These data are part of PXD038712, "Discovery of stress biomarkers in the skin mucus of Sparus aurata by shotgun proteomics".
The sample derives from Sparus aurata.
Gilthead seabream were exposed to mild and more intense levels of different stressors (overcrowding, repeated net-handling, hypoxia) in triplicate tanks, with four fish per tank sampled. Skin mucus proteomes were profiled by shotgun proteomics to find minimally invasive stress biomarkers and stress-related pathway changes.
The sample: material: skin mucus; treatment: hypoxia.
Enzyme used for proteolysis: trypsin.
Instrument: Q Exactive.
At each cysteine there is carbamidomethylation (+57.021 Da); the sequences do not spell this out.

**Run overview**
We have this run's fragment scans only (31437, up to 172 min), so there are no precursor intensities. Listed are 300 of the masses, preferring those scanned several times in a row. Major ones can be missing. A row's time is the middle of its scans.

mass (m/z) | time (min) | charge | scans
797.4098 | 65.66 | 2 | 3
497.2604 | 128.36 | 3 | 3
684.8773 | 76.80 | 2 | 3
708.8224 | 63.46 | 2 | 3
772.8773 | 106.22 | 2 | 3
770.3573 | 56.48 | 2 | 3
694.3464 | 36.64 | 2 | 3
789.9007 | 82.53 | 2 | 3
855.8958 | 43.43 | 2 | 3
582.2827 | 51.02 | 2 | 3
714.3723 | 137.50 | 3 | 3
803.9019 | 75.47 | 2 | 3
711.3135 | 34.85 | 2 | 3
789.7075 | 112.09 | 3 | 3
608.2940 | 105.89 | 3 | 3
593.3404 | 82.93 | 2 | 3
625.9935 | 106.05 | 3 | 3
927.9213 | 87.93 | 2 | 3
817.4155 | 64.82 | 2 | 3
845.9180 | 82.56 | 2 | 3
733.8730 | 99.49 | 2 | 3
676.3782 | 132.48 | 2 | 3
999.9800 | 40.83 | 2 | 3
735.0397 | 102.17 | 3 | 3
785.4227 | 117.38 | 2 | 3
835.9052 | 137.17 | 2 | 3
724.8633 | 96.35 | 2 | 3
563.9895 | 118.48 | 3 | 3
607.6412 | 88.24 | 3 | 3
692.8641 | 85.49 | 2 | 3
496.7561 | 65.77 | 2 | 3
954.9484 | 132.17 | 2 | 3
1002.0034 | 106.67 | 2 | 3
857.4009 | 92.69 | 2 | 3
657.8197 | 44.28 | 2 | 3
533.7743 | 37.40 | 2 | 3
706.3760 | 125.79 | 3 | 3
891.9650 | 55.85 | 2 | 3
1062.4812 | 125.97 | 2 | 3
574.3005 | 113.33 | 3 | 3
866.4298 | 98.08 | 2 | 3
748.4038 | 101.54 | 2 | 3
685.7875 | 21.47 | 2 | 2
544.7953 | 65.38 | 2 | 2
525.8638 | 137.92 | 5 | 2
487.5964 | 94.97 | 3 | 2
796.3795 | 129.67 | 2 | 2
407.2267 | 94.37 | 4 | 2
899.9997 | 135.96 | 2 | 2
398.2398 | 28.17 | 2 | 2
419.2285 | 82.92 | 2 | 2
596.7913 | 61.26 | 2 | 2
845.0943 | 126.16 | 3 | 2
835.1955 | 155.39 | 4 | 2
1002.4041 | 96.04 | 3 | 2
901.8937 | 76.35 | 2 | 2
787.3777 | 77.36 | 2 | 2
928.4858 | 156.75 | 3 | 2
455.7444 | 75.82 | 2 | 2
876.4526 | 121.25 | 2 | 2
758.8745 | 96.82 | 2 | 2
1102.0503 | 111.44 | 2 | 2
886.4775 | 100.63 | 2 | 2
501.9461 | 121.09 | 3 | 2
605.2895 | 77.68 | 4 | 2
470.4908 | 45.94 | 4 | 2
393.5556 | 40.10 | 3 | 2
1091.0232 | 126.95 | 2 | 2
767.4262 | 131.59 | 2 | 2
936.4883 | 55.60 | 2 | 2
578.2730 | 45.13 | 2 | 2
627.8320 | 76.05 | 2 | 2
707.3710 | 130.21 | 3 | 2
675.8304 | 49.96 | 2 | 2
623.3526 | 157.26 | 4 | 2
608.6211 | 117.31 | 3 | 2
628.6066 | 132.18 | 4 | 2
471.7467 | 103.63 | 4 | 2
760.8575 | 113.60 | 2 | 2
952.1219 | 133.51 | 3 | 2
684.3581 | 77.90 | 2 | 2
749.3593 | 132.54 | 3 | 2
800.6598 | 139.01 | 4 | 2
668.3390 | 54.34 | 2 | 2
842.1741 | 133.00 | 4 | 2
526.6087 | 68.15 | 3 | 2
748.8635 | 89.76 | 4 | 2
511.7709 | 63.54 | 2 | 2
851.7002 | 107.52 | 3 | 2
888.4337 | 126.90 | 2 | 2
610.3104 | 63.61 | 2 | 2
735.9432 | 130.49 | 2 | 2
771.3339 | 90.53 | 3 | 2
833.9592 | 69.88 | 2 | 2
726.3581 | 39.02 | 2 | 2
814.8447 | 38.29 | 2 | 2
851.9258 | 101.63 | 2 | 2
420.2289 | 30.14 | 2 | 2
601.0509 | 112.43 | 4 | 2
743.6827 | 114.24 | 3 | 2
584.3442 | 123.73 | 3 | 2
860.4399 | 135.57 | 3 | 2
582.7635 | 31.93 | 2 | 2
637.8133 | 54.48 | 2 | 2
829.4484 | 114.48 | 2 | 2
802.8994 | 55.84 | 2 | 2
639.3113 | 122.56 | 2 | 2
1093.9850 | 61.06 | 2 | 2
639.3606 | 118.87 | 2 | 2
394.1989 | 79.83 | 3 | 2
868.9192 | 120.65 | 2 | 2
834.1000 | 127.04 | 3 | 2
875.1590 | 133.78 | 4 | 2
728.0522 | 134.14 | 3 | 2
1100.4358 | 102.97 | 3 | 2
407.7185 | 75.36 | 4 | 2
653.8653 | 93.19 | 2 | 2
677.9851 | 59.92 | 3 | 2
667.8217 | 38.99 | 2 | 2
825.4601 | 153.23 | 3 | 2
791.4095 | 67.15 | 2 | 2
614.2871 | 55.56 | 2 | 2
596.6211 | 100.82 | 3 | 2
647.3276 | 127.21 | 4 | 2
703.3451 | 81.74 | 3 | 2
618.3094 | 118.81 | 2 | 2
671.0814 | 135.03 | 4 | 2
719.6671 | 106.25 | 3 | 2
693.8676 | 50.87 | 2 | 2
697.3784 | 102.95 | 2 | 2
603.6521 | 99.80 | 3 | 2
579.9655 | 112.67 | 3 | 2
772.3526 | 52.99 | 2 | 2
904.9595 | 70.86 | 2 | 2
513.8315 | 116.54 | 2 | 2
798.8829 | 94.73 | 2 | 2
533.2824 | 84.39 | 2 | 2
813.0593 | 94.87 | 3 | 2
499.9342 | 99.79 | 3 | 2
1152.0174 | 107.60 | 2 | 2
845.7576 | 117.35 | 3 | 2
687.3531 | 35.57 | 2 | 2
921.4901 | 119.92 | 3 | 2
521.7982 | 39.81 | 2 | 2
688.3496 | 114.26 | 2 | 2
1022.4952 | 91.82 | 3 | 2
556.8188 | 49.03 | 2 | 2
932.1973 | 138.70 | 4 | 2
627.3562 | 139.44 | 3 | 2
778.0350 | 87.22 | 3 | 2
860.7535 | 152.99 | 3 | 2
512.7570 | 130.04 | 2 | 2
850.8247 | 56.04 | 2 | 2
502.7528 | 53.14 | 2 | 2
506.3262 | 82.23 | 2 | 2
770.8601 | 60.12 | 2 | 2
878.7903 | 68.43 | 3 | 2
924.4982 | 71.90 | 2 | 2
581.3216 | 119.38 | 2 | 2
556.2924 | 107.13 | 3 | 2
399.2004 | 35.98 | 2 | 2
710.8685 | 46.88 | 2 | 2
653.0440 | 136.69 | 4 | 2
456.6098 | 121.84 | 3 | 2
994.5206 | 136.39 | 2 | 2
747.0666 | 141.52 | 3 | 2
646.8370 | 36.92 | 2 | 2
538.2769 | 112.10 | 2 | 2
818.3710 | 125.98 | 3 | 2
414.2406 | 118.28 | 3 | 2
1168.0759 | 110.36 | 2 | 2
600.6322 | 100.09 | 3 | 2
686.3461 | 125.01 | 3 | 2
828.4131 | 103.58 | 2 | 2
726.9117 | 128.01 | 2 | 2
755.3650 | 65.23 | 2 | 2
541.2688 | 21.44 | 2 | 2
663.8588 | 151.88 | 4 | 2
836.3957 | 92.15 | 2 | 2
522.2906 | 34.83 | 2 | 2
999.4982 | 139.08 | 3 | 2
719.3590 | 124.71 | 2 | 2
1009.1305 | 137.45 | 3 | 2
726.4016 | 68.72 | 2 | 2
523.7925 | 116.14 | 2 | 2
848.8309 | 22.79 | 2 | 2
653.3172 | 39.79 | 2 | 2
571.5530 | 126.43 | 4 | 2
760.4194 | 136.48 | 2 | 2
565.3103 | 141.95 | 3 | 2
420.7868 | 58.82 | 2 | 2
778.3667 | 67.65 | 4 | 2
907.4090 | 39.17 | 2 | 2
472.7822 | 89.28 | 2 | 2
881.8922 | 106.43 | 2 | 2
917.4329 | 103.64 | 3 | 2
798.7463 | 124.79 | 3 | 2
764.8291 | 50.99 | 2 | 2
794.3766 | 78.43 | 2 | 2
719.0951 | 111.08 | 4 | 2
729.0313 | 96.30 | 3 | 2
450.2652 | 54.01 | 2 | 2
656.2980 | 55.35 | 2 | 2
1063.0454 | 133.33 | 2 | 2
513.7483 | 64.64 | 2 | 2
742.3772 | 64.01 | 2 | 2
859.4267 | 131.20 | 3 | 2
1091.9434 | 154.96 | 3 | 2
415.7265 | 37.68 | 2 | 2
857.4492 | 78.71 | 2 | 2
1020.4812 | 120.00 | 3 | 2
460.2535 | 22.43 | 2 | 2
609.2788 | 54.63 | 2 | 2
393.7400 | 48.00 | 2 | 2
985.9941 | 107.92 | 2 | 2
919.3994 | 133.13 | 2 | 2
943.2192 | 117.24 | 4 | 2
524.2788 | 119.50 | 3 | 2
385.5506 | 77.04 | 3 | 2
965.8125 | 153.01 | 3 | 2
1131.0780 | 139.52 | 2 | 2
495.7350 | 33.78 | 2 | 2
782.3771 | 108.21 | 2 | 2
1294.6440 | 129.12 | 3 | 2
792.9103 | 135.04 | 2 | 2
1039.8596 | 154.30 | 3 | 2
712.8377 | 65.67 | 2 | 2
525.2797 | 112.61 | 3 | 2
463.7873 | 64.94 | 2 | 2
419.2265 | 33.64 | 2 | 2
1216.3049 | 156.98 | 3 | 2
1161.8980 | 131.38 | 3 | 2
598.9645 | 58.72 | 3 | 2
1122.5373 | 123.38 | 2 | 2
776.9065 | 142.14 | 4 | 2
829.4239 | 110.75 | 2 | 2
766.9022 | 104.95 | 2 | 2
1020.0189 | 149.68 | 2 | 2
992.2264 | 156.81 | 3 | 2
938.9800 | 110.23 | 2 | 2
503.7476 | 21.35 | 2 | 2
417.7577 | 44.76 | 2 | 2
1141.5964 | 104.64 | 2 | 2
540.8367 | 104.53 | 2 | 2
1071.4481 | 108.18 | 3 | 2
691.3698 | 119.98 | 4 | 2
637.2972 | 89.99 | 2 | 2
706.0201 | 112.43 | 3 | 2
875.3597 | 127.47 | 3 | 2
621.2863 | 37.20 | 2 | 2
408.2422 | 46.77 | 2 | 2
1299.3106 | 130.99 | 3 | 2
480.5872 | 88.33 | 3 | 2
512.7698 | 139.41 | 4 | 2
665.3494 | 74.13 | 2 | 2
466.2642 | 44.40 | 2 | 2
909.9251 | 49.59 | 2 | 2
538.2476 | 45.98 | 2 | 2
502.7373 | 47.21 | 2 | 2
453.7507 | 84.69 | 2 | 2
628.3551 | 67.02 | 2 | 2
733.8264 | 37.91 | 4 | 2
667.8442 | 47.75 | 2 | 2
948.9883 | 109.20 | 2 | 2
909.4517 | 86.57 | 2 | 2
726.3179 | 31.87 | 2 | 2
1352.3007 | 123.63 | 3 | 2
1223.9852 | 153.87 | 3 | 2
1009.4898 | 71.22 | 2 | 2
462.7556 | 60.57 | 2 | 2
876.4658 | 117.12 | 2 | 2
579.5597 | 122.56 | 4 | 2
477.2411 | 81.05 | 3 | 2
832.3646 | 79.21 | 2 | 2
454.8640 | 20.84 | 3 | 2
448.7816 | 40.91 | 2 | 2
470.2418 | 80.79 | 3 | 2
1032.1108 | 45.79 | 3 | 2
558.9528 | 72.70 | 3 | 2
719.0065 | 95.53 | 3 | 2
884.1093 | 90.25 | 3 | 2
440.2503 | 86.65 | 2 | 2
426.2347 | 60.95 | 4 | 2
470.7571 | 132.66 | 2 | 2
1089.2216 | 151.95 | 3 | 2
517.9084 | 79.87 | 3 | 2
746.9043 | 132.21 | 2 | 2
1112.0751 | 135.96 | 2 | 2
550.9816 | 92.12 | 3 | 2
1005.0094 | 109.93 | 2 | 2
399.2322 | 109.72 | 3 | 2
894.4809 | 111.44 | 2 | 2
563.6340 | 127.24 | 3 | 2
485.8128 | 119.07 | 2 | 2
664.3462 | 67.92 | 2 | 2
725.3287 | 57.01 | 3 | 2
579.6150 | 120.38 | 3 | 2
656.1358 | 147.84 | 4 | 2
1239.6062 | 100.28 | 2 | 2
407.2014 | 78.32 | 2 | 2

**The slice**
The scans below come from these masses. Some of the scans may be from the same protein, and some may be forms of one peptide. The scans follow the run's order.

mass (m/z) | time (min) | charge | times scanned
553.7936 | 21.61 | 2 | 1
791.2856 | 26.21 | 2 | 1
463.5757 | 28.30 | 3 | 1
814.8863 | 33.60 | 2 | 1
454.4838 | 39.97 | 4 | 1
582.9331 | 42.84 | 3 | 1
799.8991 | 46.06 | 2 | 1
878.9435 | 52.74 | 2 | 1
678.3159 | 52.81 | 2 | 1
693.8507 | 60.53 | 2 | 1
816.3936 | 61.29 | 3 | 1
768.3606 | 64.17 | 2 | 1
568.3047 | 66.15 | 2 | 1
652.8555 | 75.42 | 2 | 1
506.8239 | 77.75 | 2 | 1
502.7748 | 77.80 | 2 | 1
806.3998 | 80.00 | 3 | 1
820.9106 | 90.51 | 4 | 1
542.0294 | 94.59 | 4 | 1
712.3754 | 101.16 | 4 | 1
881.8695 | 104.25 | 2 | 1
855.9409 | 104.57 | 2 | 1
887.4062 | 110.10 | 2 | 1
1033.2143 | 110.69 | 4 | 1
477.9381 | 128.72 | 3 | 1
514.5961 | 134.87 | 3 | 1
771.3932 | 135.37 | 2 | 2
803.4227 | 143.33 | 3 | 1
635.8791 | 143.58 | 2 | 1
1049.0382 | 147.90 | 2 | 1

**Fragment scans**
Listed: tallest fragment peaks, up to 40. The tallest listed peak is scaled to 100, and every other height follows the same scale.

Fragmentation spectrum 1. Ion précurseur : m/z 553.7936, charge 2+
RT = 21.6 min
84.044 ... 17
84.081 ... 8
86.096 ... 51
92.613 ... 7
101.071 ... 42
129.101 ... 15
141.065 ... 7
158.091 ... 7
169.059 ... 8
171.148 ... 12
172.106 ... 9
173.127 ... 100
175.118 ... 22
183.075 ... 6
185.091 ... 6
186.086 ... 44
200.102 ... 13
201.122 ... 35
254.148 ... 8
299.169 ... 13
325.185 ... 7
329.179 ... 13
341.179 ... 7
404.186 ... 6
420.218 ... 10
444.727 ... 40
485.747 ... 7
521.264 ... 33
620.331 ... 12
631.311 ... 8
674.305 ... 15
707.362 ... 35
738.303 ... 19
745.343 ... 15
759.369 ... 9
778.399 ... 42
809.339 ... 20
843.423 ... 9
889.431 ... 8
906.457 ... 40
Putative IDs:
* TVQASVTSASR [0.99]
Source protein: Non-muscle caldesmon-like (lsp1a, A0A671U8L8)
Peaks accounted for: 175.118 -> y1, 420.218 -> y4, 521.264 -> y5, 620.331 -> y6, 707.362 -> y7, 778.399 -> y8, 906.457 -> y9, 201.122 -> b2, 329.179 -> b3, 158.091 -> y1-NH3, 889.431 -> y9-NH3, 444.727 -> y9-H2O++, 173.127 -> a2, 172.106 -> int. QA-CO, 200.102 -> int. QA, 299.169 -> int. VQA, 84.044 -> imm. Q-NH3, 101.071 -> imm. Q

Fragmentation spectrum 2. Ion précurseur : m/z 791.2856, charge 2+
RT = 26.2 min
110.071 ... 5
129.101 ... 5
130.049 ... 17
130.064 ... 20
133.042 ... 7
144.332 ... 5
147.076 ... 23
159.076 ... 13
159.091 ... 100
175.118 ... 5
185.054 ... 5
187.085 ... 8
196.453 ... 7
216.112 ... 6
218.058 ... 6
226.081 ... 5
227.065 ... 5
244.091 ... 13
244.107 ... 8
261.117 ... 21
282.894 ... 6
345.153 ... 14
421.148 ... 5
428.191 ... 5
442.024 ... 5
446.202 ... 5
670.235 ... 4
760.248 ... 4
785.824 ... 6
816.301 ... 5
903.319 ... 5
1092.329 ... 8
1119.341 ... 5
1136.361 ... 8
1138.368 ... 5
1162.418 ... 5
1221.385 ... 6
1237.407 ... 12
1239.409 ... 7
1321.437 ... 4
Putative IDs:
* TGWTCCHSNGCNQ [0.99]
Source protein: Uncharacterized protein (A0A671WIW3)
Peaks accounted for: 147.076 -> y1, 261.117 -> y2, 421.148 -> y3, 816.301 -> y7, 1136.361 -> y9, 1237.407 -> y10, 159.076 -> b2, 345.153 -> b3, 446.202 -> b4, 903.319 -> b7, 1321.437 -> b11, 130.049 -> y1-NH3, 244.091 -> y2-NH3, 1119.341 -> y9-NH3, 428.191 -> b4-H2O, 216.112 -> int. GW-CO, 218.058 -> int. GC, 244.107 -> int. GW, 110.071 -> imm. H, 133.042 -> imm. C(cam), 159.091 -> imm. W

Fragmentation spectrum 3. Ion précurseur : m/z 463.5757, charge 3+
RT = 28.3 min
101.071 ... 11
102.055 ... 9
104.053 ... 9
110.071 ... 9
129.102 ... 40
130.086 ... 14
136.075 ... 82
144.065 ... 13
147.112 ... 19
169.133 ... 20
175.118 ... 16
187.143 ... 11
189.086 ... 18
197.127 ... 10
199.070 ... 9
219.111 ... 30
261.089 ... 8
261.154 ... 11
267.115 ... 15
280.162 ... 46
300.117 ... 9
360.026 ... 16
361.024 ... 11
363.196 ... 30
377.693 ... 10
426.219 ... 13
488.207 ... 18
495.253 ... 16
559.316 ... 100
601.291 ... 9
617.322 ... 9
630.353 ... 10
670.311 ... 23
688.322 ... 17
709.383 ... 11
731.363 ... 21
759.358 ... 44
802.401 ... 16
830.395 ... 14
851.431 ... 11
Putative IDs:
* SREDLSAAPVSTR [0.99]
Source protein: Tight junction protein 2a (zona occludens 2) (TJP2, A0A671XIC6)
Peaks accounted for: 175.118 -> y1, 363.196 -> y3, 559.316 -> y5, 280.162 -> y5++, 630.353 -> y6, 488.207 -> b4, 601.291 -> b5, 688.322 -> b6, 759.358 -> b7, 830.395 -> b8, 670.311 -> b6-H2O, 731.363 -> a7, 802.401 -> a8, 169.133 -> int. PV-CO, 189.086 -> int. ST, 197.127 -> int. PV, 102.055 -> imm. E

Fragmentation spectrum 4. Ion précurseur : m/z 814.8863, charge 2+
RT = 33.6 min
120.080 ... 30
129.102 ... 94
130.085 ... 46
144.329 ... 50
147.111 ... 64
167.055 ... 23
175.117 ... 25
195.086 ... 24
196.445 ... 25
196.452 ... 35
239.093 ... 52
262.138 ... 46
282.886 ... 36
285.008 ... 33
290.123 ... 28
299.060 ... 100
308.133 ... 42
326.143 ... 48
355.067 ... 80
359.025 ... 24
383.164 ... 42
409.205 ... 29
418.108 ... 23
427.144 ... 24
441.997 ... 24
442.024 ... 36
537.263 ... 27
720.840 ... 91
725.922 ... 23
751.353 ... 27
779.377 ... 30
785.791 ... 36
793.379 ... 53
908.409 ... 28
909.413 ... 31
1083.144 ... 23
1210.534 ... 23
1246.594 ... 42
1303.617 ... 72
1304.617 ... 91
Putative IDs:
* TSHGPQIDQQQFDK [0.99]
Source protein: Aldehyde dehydrogenase 1 family, member A3 (ALDH1A3, A0A671V356)
Peaks accounted for: 147.111 -> y1, 262.138 -> y2, 409.205 -> y3, 537.263 -> y4, 793.379 -> y6, 908.409 -> y7, 1246.594 -> y10, 1303.617 -> y11, 720.840 -> y12++, 326.143 -> b3, 383.164 -> b4, 129.102 -> y1-H2O, 130.085 -> y1-NH3, 308.133 -> b3-H2O, 120.080 -> imm. F, 909.413 -> y7 13C, 1304.617 -> y11 13C

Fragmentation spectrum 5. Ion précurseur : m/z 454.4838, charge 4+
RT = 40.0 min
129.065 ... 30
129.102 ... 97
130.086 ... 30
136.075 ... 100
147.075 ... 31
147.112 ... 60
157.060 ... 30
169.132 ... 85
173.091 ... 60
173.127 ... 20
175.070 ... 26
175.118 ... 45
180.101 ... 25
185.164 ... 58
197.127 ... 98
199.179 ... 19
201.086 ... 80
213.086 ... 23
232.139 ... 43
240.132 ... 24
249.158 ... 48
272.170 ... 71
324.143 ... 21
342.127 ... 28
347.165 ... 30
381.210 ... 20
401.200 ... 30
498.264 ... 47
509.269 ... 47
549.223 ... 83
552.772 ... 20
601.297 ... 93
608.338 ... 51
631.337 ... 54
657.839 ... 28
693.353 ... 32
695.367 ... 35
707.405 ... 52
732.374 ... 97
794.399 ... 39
Putative IDs:
* SSEPVLPDEKPHPEPR via the M+1 peak [0.99]
Source protein: Tight junction protein 2a (zona occludens 2) (TJP2, A0A671XIC6)
Peaks accounted for: 175.118 -> y1, 272.170 -> y2, 498.264 -> y4, 732.374 -> y6, 552.772 -> y9++, 601.297 -> y10++, 401.200 -> y10+++, 657.839 -> y11++, 175.070 -> b2, 157.060 -> b2-H2O, 147.075 -> a2, 342.127 -> int. PDE

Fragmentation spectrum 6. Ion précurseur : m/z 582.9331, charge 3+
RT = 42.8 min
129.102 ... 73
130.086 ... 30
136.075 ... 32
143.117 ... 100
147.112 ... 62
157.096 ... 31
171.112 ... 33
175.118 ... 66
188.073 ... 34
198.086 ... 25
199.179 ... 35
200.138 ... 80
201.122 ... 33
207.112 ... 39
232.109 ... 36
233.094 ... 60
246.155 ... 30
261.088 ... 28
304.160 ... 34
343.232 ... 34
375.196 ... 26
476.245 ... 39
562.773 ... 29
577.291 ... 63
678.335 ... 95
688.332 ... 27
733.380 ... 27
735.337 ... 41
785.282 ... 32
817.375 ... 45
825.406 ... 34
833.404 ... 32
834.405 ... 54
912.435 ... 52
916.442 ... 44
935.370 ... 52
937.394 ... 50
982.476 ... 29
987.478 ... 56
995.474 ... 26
Putative IDs:
* MEQYAHAVENAQEAR [0.99]
Source protein: Non-muscle caldesmon-like (lsp1a, A0A671U8L8)
Peaks accounted for: 175.118 -> y1, 246.155 -> y2, 375.196 -> y3, 688.332 -> y6, 817.375 -> y7, 916.442 -> y8, 987.478 -> y9, 562.773 -> y10++, 261.088 -> b2, 735.337 -> y13-NH3++, 233.094 -> a2, 136.075 -> imm. Y

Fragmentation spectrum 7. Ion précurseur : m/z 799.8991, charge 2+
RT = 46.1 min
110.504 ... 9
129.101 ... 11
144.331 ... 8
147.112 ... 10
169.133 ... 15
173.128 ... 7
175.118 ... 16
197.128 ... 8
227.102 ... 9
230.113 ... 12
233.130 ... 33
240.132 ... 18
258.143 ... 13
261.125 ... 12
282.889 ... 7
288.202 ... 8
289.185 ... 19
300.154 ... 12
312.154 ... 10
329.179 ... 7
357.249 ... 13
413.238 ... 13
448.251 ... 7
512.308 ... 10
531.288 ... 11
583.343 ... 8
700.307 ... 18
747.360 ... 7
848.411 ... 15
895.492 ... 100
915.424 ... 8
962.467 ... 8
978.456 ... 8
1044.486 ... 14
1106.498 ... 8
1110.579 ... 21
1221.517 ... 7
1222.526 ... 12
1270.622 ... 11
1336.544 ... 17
Putative IDs:
* GTVACSQPPLVENAR [0.90]
Source protein: Versican core protein (A0A671YAQ8)
Peaks accounted for: 175.118 -> y1, 895.492 -> y8, 448.251 -> y8++, 1110.579 -> y10, 1270.622 -> y11, 258.143 -> b3, 329.179 -> b4, 240.132 -> b3-H2O
Apparently also in the isolation window: M[Oxidation]LDDEETTDNELR (2+), giving 261.125 -> b2, 288.202 -> y2, 531.288 -> y4, 747.360 -> y6, 848.411 -> y7, 1221.517 -> y10, 1336.544 -> y11

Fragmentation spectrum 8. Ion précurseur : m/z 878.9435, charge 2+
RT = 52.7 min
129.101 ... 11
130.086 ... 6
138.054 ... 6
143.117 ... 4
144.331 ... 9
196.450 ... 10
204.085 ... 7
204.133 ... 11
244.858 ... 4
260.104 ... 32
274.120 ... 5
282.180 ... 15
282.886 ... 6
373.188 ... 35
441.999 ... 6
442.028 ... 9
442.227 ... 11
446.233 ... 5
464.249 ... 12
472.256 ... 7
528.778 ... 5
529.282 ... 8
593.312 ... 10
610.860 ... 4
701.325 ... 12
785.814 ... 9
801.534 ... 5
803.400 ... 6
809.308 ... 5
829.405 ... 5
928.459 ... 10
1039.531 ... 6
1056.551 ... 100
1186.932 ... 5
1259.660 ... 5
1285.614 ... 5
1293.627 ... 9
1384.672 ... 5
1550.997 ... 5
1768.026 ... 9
Putative IDs:
* VCLVNDPRPQNPYGK [0.99]
Source protein: Bleomycin hydrolase (BLMH, A0A671WMG5)
Peaks accounted for: 204.133 -> y2, 464.249 -> y4, 803.400 -> y7, 1056.551 -> y9, 528.778 -> y9++, 1285.614 -> y11, 829.405 -> y14++, 260.104 -> b2, 373.188 -> b3, 472.256 -> b4, 701.325 -> b6, 1293.627 -> b11, 129.101 -> y1-H2O, 130.086 -> y1-NH3, 1039.531 -> y9-NH3, 274.120 -> int. CL, 442.227 -> int. LVND, 593.312 -> int. PRPQN

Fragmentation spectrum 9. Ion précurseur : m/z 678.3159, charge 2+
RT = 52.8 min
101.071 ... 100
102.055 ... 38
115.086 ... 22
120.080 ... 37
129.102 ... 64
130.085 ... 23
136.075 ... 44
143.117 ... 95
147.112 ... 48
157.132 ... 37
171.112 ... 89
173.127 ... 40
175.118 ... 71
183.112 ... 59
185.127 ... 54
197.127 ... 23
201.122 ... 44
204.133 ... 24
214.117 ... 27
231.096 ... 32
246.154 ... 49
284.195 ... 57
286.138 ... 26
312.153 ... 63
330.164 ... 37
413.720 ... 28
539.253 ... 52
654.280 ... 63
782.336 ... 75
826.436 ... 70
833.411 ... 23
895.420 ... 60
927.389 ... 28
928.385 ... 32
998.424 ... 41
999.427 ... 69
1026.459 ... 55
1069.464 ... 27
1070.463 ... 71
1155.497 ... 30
Putative IDs:
* VTEMLQDSYGGR [0.99]
Source protein: Protein misato homolog 1 (MSTO1, A0A671Z347)
Peaks accounted for: 175.118 -> y1, 539.253 -> y5, 654.280 -> y6, 782.336 -> y7, 895.420 -> y8, 1026.459 -> y9, 1155.497 -> y10, 201.122 -> b2, 330.164 -> b3, 183.112 -> b2-H2O, 312.153 -> b3-H2O, 173.127 -> a2, 101.071 -> imm. Q, 102.055 -> imm. E, 136.075 -> imm. Y

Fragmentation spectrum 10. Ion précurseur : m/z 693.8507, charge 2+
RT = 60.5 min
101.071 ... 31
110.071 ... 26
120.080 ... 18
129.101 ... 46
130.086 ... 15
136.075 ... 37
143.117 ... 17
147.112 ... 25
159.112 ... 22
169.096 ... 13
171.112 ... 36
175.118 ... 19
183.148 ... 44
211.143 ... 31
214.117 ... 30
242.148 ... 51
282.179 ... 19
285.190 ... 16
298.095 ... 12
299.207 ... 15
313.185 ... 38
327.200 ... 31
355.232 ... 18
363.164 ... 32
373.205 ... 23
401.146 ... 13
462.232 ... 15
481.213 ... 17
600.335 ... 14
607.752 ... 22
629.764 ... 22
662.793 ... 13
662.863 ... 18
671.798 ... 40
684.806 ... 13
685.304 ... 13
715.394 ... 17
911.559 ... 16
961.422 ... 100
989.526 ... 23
Putative IDs:
* VAAALPGMDSTPEK [0.90]
Source protein: RAB41, member RAS oncogene family (rab41, A0A671UP10)
Peaks accounted for: 147.112 -> y1, 373.205 -> y3, 961.422 -> y9, 481.213 -> y9++, 171.112 -> b2, 242.148 -> b3, 313.185 -> b4, 129.101 -> y1-H2O, 130.086 -> y1-NH3, 143.117 -> a2, 285.190 -> a4, 214.117 -> int. AAA, 282.179 -> int. ALP, 327.200 -> int. AAAL, 401.146 -> int. PGMD

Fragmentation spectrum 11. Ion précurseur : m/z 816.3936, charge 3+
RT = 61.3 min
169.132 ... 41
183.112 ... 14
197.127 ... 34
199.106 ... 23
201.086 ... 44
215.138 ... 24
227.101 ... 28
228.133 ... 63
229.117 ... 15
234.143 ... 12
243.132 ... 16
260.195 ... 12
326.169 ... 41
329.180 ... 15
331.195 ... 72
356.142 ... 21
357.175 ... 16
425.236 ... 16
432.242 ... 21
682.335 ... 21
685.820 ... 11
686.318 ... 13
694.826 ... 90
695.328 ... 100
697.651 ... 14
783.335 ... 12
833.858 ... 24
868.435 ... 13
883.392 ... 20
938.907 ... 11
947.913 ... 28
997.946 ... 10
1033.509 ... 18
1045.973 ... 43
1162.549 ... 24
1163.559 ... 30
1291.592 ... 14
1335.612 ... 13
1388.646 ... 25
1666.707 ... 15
Putative IDs: unassigned

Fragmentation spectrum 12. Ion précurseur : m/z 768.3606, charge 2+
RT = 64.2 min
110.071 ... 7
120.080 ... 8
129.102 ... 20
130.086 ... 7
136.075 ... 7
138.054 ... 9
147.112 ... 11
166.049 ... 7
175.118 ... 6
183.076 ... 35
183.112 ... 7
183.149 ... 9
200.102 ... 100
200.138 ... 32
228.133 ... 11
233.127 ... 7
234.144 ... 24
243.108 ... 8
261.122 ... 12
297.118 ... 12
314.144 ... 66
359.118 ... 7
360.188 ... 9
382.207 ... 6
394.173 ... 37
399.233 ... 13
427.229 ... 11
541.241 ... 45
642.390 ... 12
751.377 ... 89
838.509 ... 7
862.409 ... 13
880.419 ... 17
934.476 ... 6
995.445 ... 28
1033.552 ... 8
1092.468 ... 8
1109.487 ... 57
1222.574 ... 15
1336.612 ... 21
Putative IDs:
* AQNINDEPIFCSK [0.99]
Source protein: Calpain-1 catalytic subunit-like (LOC115594561, A0A671TZG3)
Peaks accounted for: 147.112 -> y1, 234.144 -> y2, 394.173 -> y3, 541.241 -> y4, 751.377 -> y6, 880.419 -> y7, 995.445 -> y8, 1109.487 -> y9, 1222.574 -> y10, 1336.612 -> y11, 200.102 -> b2, 314.144 -> b3, 427.229 -> b4, 129.102 -> y1-H2O, 130.086 -> y1-NH3, 862.409 -> y7-H2O, 1092.468 -> y9-NH3, 183.076 -> b2-NH3, 297.118 -> b3-NH3, 399.233 -> a4, 200.138 -> int. NI-CO, 228.133 -> int. NI, 243.108 -> int. QN, 359.118 -> int. NDE, 120.080 -> imm. F

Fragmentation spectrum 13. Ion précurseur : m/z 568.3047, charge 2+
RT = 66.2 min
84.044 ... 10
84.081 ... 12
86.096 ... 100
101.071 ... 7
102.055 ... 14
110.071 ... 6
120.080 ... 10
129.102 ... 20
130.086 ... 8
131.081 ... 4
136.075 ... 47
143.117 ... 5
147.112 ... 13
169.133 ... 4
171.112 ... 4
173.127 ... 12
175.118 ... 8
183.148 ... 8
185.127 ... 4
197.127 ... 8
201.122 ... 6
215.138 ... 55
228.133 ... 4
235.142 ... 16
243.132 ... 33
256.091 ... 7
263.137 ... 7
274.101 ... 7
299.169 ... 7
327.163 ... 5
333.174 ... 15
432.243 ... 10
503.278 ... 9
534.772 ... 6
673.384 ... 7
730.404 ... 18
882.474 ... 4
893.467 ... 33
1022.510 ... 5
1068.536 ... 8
Putative IDs:
* LEYGGLAVGEK [0.99]
Source protein: Aldehyde dehydrogenase 1 family, member A3 (ALDH1A3, A0A671V356)
Peaks accounted for: 147.112 -> y1, 333.174 -> y3, 432.243 -> y4, 503.278 -> y5, 673.384 -> y7, 730.404 -> y8, 893.467 -> y9, 1022.510 -> y10, 243.132 -> b2, 129.102 -> y1-H2O, 130.086 -> y1-NH3, 215.138 -> a2, 143.117 -> int. GL-CO, 171.112 -> int. GL, 185.127 -> int. LA, 228.133 -> int. GGL, 299.169 -> int. GGLA, 84.044 -> imm. E-H2O, 84.081 -> imm. K-NH3, 86.096 -> imm. L/I, 102.055 -> imm. E, 136.075 -> imm. Y

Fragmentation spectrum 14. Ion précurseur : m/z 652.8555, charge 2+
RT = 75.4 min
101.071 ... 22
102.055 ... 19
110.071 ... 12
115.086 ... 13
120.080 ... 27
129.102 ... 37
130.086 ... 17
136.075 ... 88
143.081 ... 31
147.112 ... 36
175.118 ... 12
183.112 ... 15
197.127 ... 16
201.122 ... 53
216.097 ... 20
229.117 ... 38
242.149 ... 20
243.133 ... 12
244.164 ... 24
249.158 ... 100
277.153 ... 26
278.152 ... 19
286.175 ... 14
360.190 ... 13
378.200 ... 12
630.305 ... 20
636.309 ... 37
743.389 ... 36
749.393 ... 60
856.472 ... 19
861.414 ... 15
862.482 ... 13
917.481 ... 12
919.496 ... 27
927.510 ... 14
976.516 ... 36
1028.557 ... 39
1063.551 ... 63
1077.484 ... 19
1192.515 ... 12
Putative IDs:
* AAVSGGIITAMGTR [0.99]
Source protein: Perilipin (plin3, A0A671XBN6)
Peaks accounted for: 175.118 -> y1, 636.309 -> y6, 749.393 -> y7, 862.482 -> y8, 919.496 -> y9, 976.516 -> y10, 1063.551 -> y11, 143.081 -> b2, 242.149 -> b3, 115.086 -> a2, 286.175 -> int. ITA
Apparently also in the isolation window: YITAIIEEQPK (2+), giving 147.112 -> y1, 244.164 -> y2, 277.153 -> b2, 378.200 -> b3, 630.305 -> y5, 743.389 -> y6, 856.472 -> y7, 927.510 -> y8, 1028.557 -> y9

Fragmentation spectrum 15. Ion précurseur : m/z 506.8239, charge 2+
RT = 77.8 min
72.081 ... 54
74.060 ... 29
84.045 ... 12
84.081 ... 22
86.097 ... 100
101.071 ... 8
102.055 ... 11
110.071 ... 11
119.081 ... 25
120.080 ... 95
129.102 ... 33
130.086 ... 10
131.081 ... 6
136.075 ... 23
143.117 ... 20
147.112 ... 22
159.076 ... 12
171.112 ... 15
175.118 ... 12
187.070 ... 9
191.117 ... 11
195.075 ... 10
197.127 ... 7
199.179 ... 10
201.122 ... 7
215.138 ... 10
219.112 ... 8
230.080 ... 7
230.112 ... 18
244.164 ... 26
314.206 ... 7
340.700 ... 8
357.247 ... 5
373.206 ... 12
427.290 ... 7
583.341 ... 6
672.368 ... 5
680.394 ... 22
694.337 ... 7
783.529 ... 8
Putative IDs:
* TQTLVLLPK [0.99]
Source protein: Non-muscle caldesmon-like (lsp1a, A0A671U8L8)
Peaks accounted for: 147.112 -> y1, 244.164 -> y2, 357.247 -> y3, 783.529 -> y7, 230.112 -> b2, 129.102 -> y1-H2O, 130.086 -> y1-NH3, 74.060 -> a1, 314.206 -> int. TLV, 427.290 -> int. TLVL, 72.081 -> imm. V, 84.045 -> imm. Q-NH3, 84.081 -> imm. K-NH3, 86.097 -> imm. L/I, 101.071 -> imm. Q

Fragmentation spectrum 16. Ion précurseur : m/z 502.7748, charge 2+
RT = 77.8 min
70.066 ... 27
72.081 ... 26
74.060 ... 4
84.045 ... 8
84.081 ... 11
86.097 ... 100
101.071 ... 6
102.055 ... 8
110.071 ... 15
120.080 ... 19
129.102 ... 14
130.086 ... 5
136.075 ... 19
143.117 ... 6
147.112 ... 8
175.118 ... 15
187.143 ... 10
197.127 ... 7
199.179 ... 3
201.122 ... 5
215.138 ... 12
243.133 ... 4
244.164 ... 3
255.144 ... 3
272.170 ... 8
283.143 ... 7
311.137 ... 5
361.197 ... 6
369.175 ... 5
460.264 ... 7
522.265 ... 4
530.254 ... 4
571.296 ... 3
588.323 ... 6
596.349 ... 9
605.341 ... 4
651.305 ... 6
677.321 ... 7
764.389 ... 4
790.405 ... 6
Putative IDs:
* ITLFEEPR [0.99]
Source protein: Exosome complex component 10 (EXOSC10, A0A671VE92)
Peaks accounted for: 175.118 -> y1, 272.170 -> y2, 530.254 -> y4, 677.321 -> y5, 790.405 -> y6, 215.138 -> b2, 255.144 -> y2-NH3, 197.127 -> b2-H2O, 187.143 -> a2, 70.066 -> imm. P, 74.060 -> imm. T, 84.045 -> imm. E-H2O, 86.097 -> imm. L/I, 102.055 -> imm. E, 120.080 -> imm. F

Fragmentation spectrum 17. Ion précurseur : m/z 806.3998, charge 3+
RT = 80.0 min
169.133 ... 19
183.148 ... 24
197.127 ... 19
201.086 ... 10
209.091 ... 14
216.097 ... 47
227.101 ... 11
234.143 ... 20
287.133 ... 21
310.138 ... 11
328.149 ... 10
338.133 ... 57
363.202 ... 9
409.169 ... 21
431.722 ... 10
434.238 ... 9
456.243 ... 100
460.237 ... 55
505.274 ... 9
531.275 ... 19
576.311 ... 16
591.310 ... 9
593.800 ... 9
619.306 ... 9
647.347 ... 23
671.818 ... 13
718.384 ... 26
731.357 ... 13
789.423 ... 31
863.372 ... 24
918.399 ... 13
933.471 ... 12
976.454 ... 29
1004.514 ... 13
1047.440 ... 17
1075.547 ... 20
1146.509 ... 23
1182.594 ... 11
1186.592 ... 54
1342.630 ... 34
Putative IDs:
* SGAAPPPAAAAAAAPVVEEEEAPESK [0.90]
Source protein: Carnitine deficiency-associated gene expressed in ventricle 3 (CDV3, A0A671XH40)
Peaks accounted for: 234.143 -> y2, 460.237 -> y4, 531.275 -> y5, 918.399 -> y8, 1047.440 -> y9, 1146.509 -> y10, 1342.630 -> y12, 671.818 -> y12++, 216.097 -> b3, 287.133 -> b4, 933.471 -> b12, 1004.514 -> b13, 1075.547 -> b14, 363.202 -> int. APPP, 434.238 -> int. PPPAA, 505.274 -> int. PPPAAA

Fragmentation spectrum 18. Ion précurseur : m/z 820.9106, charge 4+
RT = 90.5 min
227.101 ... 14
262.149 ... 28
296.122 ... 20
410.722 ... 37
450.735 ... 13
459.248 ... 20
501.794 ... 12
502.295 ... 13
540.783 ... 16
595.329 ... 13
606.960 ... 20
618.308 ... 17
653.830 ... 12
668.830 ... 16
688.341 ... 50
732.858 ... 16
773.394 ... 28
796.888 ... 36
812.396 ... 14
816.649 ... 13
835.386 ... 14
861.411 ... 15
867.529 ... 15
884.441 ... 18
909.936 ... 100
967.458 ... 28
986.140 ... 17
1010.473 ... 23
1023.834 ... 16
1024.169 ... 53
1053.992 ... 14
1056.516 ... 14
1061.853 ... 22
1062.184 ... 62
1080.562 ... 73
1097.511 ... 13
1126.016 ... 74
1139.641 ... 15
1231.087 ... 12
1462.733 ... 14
Putative IDs:
* PNLNRPQPIGSSSNPEQQTPFRPPYSESR [0.99]
Source protein: Tight junction protein 2a (zona occludens 2) (TJP2, A0A671XIC6)
Peaks accounted for: 262.149 -> y2, 835.386 -> y7, 618.308 -> y10++, 668.830 -> y11++, 732.858 -> y12++, 796.888 -> y13++, 861.411 -> y14++, 909.936 -> y15++, 606.960 -> y15+++, 1010.473 -> y17++, 1053.992 -> y18++, 1097.511 -> y19++, 1126.016 -> y20++, 1231.087 -> y22++, 986.140 -> y26+++, 1023.834 -> y27+++, 1061.853 -> y28+++, 595.329 -> b5, 410.722 -> b7++, 459.248 -> b8++, 1462.733 -> b14, 450.735 -> b8-NH3++, 816.649 -> parent-NH3++++, 227.101 -> int. PE, 1024.169 -> y27+++ 13C, 1062.184 -> y28+++ 13C

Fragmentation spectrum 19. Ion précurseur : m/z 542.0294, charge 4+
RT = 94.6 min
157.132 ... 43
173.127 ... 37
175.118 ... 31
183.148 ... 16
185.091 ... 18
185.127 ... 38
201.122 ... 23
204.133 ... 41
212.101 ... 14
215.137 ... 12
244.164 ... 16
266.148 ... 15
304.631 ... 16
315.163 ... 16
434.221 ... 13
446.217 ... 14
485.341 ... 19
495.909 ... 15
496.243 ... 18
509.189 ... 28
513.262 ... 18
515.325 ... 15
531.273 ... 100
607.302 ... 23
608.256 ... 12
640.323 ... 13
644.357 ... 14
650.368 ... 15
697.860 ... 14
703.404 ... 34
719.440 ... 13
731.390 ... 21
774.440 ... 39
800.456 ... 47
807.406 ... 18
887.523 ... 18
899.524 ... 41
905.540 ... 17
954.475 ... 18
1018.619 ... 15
Putative IDs:
* QTVQDTVHIFQHSIPTEGK [0.90]
Source protein: Bleomycin hydrolase (BLMH, A0A671WMG5)
Peaks accounted for: 204.133 -> y2, 434.221 -> y4, 531.273 -> y5, 644.357 -> y6, 731.390 -> y7, 315.163 -> y3-H2O, 513.262 -> y5-H2O, 212.101 -> b2-H2O, 446.217 -> b8-H2O++, 640.323 -> b11-H2O++

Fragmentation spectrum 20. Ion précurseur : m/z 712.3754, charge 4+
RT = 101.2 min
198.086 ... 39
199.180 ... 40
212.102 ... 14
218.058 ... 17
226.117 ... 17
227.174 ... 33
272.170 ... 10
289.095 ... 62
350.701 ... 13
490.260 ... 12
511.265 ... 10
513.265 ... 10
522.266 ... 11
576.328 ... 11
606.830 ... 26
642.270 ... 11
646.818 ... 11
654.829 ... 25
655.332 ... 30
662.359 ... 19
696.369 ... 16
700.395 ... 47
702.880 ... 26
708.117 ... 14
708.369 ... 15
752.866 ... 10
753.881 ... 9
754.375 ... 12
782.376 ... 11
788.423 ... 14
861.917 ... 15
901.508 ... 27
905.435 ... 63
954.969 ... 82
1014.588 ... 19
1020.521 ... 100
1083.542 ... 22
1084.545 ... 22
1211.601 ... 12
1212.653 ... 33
Putative IDs:
* QTVQDTVHIFQHSIPTEGKPITNQK [0.60]
Source protein: Bleomycin hydrolase (BLMH, A0A671WMG5), if the peptide is right
Peaks accounted for: 490.260 -> y4, 700.395 -> y6, 350.701 -> y6++, 1212.653 -> y11, 606.830 -> y11++, 212.102 -> b2-H2O, 754.375 -> b7-H2O, 752.866 -> b13-NH3++, 708.117 -> parent-NH3++++, 708.369 -> parent-NH3++++ 13C

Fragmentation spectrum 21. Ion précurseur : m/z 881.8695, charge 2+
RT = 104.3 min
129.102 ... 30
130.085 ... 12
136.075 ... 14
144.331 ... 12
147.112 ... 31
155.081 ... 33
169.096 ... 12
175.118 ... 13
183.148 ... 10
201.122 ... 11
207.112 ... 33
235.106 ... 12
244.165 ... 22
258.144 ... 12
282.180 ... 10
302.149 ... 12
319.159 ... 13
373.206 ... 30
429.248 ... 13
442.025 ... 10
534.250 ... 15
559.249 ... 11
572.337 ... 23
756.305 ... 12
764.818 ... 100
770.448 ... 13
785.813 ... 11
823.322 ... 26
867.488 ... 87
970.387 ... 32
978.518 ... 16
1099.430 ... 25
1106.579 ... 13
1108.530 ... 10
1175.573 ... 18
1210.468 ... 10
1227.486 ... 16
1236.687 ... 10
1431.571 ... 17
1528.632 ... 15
Putative IDs:
* SFPGFQEFCESQGDK [0.99]
Source protein: Exosome complex component 10 (EXOSC10, A0A671VE92)
Peaks accounted for: 147.112 -> y1, 319.159 -> y3, 534.250 -> y5, 823.322 -> y7, 970.387 -> y8, 1099.430 -> y9, 1227.486 -> y10, 1431.571 -> y12, 1528.632 -> y13, 764.818 -> y13++, 235.106 -> b2, 129.102 -> y1-H2O, 130.085 -> y1-NH3, 1210.468 -> y10-NH3, 756.305 -> y13-NH3++, 207.112 -> a2, 155.081 -> int. PG, 302.149 -> int. FPG, 559.249 -> int. PGFQE

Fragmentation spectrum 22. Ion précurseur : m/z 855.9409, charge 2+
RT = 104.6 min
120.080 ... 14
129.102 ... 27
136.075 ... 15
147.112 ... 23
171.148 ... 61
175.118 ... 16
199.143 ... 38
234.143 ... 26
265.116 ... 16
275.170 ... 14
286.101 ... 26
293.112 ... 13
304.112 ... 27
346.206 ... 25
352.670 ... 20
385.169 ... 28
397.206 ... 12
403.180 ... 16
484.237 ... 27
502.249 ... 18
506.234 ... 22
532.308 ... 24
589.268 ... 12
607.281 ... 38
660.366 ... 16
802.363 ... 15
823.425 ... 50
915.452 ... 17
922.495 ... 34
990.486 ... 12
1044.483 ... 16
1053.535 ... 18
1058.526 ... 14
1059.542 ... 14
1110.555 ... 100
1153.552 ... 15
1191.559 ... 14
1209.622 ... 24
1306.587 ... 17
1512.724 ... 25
Putative IDs:
* VVSDTVGMVYQSVAGAK [0.99]
Source protein: Perilipin (plin3, A0A671XBN6)
Peaks accounted for: 147.112 -> y1, 275.170 -> y3, 346.206 -> y4, 532.308 -> y6, 660.366 -> y7, 823.425 -> y8, 922.495 -> y9, 1053.535 -> y10, 1110.555 -> y11, 1209.622 -> y12, 1512.724 -> y15, 199.143 -> b2, 502.249 -> b5, 129.102 -> y1-H2O, 484.237 -> b5-H2O, 171.148 -> a2, 286.101 -> int. SDT-H2O, 304.112 -> int. SDT, 403.180 -> int. VSDT, 136.075 -> imm. Y
Apparently also in the isolation window: EYLDFEIENGTPER (2+), giving 175.118 -> y1, 293.112 -> b2, 802.363 -> y7, 915.452 -> y8, 1044.483 -> y9, 1191.559 -> y10, 1306.587 -> y11

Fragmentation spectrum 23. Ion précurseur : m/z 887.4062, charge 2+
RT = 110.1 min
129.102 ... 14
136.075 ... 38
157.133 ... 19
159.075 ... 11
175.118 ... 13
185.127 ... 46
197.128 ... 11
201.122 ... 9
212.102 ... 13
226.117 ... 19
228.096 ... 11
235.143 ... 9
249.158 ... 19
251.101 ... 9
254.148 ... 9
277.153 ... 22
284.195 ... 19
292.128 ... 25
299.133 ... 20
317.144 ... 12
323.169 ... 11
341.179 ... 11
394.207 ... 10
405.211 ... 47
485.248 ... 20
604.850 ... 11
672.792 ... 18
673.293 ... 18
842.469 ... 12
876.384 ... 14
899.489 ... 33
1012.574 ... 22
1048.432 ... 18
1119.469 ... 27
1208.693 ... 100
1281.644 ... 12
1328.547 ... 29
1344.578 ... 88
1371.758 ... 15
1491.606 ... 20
Putative IDs:
* ASASLPQAGDEFDFYR [0.99]
Source protein: Exosome complex component 10 (EXOSC10, A0A671VE92)
Peaks accounted for: 175.118 -> y1, 485.248 -> y3, 876.384 -> y6, 1048.432 -> y8, 1119.469 -> y9, 1344.578 -> y11, 672.792 -> y11++, 159.075 -> b2, 317.144 -> b4, 212.102 -> b3-H2O, 299.133 -> b4-H2O, 136.075 -> imm. Y, 673.293 -> y11++ 13C

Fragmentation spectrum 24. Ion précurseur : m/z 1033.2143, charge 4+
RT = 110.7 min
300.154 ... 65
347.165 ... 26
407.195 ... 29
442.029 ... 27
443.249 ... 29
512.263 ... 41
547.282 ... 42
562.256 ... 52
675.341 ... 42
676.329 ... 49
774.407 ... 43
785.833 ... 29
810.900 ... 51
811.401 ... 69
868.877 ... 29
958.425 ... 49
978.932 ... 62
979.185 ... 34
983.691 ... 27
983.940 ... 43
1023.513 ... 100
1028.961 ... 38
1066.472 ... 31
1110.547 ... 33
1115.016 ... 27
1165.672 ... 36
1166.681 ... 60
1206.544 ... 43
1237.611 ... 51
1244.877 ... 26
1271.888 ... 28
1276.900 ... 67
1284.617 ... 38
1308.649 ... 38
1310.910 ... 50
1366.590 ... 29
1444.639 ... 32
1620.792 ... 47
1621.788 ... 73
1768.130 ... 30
Putative IDs: not identified

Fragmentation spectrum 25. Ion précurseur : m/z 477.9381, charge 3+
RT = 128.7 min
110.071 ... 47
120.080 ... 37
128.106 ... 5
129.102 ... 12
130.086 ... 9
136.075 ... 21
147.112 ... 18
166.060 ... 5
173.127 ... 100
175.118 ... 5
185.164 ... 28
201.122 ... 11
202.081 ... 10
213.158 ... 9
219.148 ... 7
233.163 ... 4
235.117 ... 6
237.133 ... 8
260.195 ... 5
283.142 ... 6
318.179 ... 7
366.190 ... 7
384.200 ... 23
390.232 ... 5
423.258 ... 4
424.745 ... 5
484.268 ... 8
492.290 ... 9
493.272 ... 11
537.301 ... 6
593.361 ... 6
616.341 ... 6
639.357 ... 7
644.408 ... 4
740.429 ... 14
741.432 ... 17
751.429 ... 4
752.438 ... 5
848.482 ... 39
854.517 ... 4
Putative IDs:
* SLFVHPTIFSGVK [0.99]
Source protein: Aldehyde dehydrogenase 1 family, member A3 (ALDH1A3, A0A671V356)
Peaks accounted for: 147.112 -> y1, 390.232 -> y4, 537.301 -> y5, 751.429 -> y7, 848.482 -> y8, 424.745 -> y8++, 493.272 -> y9++, 616.341 -> y11++, 201.122 -> b2, 129.102 -> y1-H2O, 130.086 -> y1-NH3, 484.268 -> y9-H2O++, 173.127 -> a2, 235.117 -> int. HP, 237.133 -> int. VH, 384.200 -> int. FVH, 110.071 -> imm. H, 120.080 -> imm. F

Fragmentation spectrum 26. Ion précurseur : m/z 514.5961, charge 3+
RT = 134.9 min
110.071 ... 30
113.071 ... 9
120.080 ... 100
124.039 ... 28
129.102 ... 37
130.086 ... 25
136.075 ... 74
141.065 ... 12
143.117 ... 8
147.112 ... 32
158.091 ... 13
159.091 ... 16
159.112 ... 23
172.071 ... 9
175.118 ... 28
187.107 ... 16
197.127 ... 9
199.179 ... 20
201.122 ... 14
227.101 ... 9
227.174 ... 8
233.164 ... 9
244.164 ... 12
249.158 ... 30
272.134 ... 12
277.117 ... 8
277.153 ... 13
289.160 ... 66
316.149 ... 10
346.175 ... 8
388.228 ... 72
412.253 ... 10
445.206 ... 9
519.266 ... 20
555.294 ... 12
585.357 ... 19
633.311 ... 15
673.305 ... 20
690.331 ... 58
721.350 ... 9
Putative IDs:
* LYSVEFLGNMVGGR [0.99]
Source protein: Bleomycin hydrolase (BLMH, A0A671WMG5)
Peaks accounted for: 175.118 -> y1, 289.160 -> y3, 388.228 -> y4, 519.266 -> y5, 633.311 -> y6, 690.331 -> y7, 277.153 -> b2, 158.091 -> y1-NH3, 272.134 -> y3-NH3, 673.305 -> y7-NH3, 346.175 -> b3-H2O, 721.350 -> b6-H2O, 249.158 -> a2, 159.112 -> int. SV-CO, 172.071 -> int. GN, 187.107 -> int. SV, 277.117 -> int. EF, 316.149 -> int. SVE, 120.080 -> imm. F, 136.075 -> imm. Y

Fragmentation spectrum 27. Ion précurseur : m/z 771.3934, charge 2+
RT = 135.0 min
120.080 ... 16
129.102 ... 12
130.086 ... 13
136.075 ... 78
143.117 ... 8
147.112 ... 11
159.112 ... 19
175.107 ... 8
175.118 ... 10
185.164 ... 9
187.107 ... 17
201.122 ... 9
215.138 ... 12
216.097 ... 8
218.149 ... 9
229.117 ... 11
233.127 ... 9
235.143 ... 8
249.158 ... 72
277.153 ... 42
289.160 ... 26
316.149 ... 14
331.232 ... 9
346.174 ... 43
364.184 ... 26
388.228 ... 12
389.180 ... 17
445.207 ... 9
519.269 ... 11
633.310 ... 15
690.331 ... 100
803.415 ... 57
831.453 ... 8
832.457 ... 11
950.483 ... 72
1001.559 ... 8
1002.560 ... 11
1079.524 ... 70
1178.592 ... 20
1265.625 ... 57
The same neutral mass as scan 26, at another charge and at about the same time. Shared peaks include that scan's b2, y1, y3, y4, y5, y6 and y7.
Putative IDs:
* LYSVEFLGNMVGGR [0.99]
Source protein: Bleomycin hydrolase (BLMH, A0A671WMG5)
Peaks accounted for: 175.118 -> y1, 289.160 -> y3, 388.228 -> y4, 519.269 -> y5, 633.310 -> y6, 690.331 -> y7, 803.415 -> y8, 950.483 -> y9, 1079.524 -> y10, 1178.592 -> y11, 1265.625 -> y12, 277.153 -> b2, 364.184 -> b3, 346.174 -> b3-H2O, 249.158 -> a2, 159.112 -> int. SV-CO, 187.107 -> int. SV, 201.122 -> int. VE-CO, 229.117 -> int. VE, 316.149 -> int. SVE, 120.080 -> imm. F, 136.075 -> imm. Y

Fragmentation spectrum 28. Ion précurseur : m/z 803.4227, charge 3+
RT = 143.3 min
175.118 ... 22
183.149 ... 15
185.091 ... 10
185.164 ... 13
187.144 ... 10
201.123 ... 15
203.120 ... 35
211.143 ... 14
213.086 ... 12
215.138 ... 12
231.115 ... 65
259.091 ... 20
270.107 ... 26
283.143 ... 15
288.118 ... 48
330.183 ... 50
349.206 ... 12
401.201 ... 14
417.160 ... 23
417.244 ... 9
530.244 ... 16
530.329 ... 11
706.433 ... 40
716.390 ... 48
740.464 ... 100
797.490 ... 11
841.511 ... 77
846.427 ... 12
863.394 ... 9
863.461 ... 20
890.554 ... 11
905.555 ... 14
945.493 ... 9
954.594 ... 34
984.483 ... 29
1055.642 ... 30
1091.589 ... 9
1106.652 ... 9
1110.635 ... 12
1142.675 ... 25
Putative IDs:
* SAEELYTSLGNTSTITPLLLER [0.99]
Source protein: Perilipin (plin3, A0A671XBN6)
Peaks accounted for: 175.118 -> y1, 417.244 -> y3, 530.329 -> y4, 740.464 -> y6, 841.511 -> y7, 954.594 -> y8, 1055.642 -> y9, 1142.675 -> y10, 288.118 -> b3, 417.160 -> b4, 530.244 -> b5, 270.107 -> b3-H2O, 183.149 -> int. PL-CO, 187.144 -> int. TI-CO, 201.123 -> int. SL, 211.143 -> int. PL, 215.138 -> int. TI, 259.091 -> int. EE

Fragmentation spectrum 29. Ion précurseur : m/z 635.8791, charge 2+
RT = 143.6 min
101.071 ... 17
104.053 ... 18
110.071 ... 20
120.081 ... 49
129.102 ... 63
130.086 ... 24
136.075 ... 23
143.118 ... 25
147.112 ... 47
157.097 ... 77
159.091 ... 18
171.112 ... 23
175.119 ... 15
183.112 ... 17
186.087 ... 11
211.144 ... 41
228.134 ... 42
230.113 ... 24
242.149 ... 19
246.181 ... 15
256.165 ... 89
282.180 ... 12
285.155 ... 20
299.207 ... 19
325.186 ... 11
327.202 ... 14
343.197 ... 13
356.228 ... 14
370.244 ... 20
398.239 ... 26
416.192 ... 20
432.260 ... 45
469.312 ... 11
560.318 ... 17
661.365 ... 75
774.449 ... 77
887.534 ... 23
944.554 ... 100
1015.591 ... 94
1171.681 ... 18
Putative IDs:
* VGVAGLITQWVK [0.99]
Source protein: Non-muscle caldesmon-like (lsp1a, A0A671U8L8)
Peaks accounted for: 147.112 -> y1, 246.181 -> y2, 432.260 -> y3, 560.318 -> y4, 661.365 -> y5, 774.449 -> y6, 887.534 -> y7, 944.554 -> y8, 1015.591 -> y9, 1171.681 -> y11, 157.097 -> b2, 256.165 -> b3, 327.202 -> b4, 130.086 -> y1-NH3, 129.102 -> a2, 299.207 -> a4, 143.118 -> int. VA-CO, 171.112 -> int. VA, 228.134 -> int. GVA, 230.113 -> int. TQ, 242.149 -> int. AGL, 285.155 -> int. GVAG, 325.186 -> int. ITQ-H2O, 343.197 -> int. ITQ, 416.192 -> int. TQW, 101.071 -> imm. Q, 159.091 -> imm. W

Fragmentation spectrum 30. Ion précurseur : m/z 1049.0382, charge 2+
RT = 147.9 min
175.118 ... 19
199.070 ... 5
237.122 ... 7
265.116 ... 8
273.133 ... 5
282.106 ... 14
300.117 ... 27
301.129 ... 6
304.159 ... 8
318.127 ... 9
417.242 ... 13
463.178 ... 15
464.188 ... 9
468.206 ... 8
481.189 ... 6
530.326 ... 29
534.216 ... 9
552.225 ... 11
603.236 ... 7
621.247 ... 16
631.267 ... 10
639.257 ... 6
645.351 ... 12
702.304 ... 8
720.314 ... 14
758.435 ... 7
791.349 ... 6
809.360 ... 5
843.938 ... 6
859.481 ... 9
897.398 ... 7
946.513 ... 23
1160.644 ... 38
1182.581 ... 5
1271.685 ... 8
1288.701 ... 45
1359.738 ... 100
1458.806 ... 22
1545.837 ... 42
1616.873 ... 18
Putative IDs:
* DTTYASVAQITSTLDLLER [0.99]
Source protein: Perilipin (plin3, A0A671XBN6)
Peaks accounted for: 175.118 -> y1, 304.159 -> y2, 417.242 -> y3, 530.326 -> y4, 645.351 -> y5, 758.435 -> y6, 859.481 -> y7, 946.513 -> y8, 1160.644 -> y10, 1288.701 -> y11, 1359.738 -> y12, 1458.806 -> y13, 1545.837 -> y14, 1616.873 -> y15, 318.127 -> b3, 481.189 -> b4, 552.225 -> b5, 639.257 -> b6, 809.360 -> b8, 1271.685 -> y11-NH3, 199.070 -> b2-H2O, 300.117 -> b3-H2O, 463.178 -> b4-H2O, 534.216 -> b5-H2O, 621.247 -> b6-H2O, 720.314 -> b7-H2O, 791.349 -> b8-H2O, 237.122 -> int. TY-CO, 265.116 -> int. TY

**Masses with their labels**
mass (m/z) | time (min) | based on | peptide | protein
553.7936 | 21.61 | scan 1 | TVQASVTSASR | lsp1a
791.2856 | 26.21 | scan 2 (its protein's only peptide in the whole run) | TGWTCCHSNGCNQ | Uncharacterized protein (A0A671WIW3) (rests on one peptide)
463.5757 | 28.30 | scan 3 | SREDLSAAPVSTR | TJP2
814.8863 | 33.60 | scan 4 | TSHGPQIDQQQFDK | ALDH1A3
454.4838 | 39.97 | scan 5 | SSEPVLPDEKPHPEPR via the M+1 peak | TJP2
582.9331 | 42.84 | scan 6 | MEQYAHAVENAQEAR | lsp1a
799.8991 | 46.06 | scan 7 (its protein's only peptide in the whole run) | GTVACSQPPLVENAR | Versican core protein (A0A671YAQ8) (rests on one peptide)
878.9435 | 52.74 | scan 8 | VCLVNDPRPQNPYGK | BLMH
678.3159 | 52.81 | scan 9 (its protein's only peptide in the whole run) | VTEMLQDSYGGR | MSTO1 (rests on one peptide)
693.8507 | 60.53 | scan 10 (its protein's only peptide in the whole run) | VAAALPGMDSTPEK | rab41 (rests on one peptide)
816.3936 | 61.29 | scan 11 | unknown | -
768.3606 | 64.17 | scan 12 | AQNINDEPIFCSK | Calpain-1 catalytic subunit-like (A0A671TZG3)
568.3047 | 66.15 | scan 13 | LEYGGLAVGEK | ALDH1A3
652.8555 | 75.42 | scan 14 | AAVSGGIITAMGTR | plin3
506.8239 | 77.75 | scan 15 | TQTLVLLPK | lsp1a
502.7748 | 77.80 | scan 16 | ITLFEEPR | EXOSC10
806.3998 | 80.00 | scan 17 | SGAAPPPAAAAAAAPVVEEEEAPESK | CDV3
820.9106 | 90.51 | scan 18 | PNLNRPQPIGSSSNPEQQTPFRPPYSESR | TJP2
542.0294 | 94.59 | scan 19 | QTVQDTVHIFQHSIPTEGK | BLMH
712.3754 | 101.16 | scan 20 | QTVQDTVHIFQHSIPTEGKPITNQK (uncertain) | BLMH, if the peptide is right
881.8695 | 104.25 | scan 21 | SFPGFQEFCESQGDK | EXOSC10
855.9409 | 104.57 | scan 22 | VVSDTVGMVYQSVAGAK | plin3
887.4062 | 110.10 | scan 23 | ASASLPQAGDEFDFYR | EXOSC10
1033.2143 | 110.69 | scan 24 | unknown | -
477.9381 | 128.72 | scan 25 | SLFVHPTIFSGVK | ALDH1A3
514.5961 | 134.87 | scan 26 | LYSVEFLGNMVGGR | BLMH
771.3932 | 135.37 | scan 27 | LYSVEFLGNMVGGR | BLMH
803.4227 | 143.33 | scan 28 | SAEELYTSLGNTSTITPLLLER | plin3
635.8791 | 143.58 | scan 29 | VGVAGLITQWVK | lsp1a
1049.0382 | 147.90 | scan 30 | DTTYASVAQITSTLDLLER | plin3

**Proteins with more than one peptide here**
- Scans 1, 6, 15 and 29: 4 peptides of Non-muscle caldesmon-like (lsp1a, A0A671U8L8). These scans cover residues 127-137, 397-405, 410-424 and 471-482 of its 567 residues.
- Scans 3, 5 and 18: 3 peptides of Tight junction protein 2a (zona occludens 2) (TJP2, A0A671XIC6). These scans cover residues 831-843, 1084-1099 and 1247-1275 of its 1307 residues.
- Scans 4, 13 and 25: 3 peptides of Aldehyde dehydrogenase 1 family, member A3 (ALDH1A3, A0A671V356). These scans cover residues 362-375 and 390-413 of its 522 residues.
- Scans 8, 19, 26 and 27: 3 peptides of Bleomycin hydrolase (BLMH, A0A671WMG5). These scans cover residues 43-61 and 267-295 of its 452 residues. Scan 20 may belong here too.
- Scans 14, 22, 28 and 30: 4 peptides of Perilipin (plin3, A0A671XBN6). These scans cover residues 117-133, 149-162, 241-259 and 352-373 of its 426 residues.
- Scans 16, 21 and 23: 3 peptides of Exosome complex component 10 (EXOSC10, A0A671VE92). These scans cover residues 54-84 and 658-665 of its 893 residues.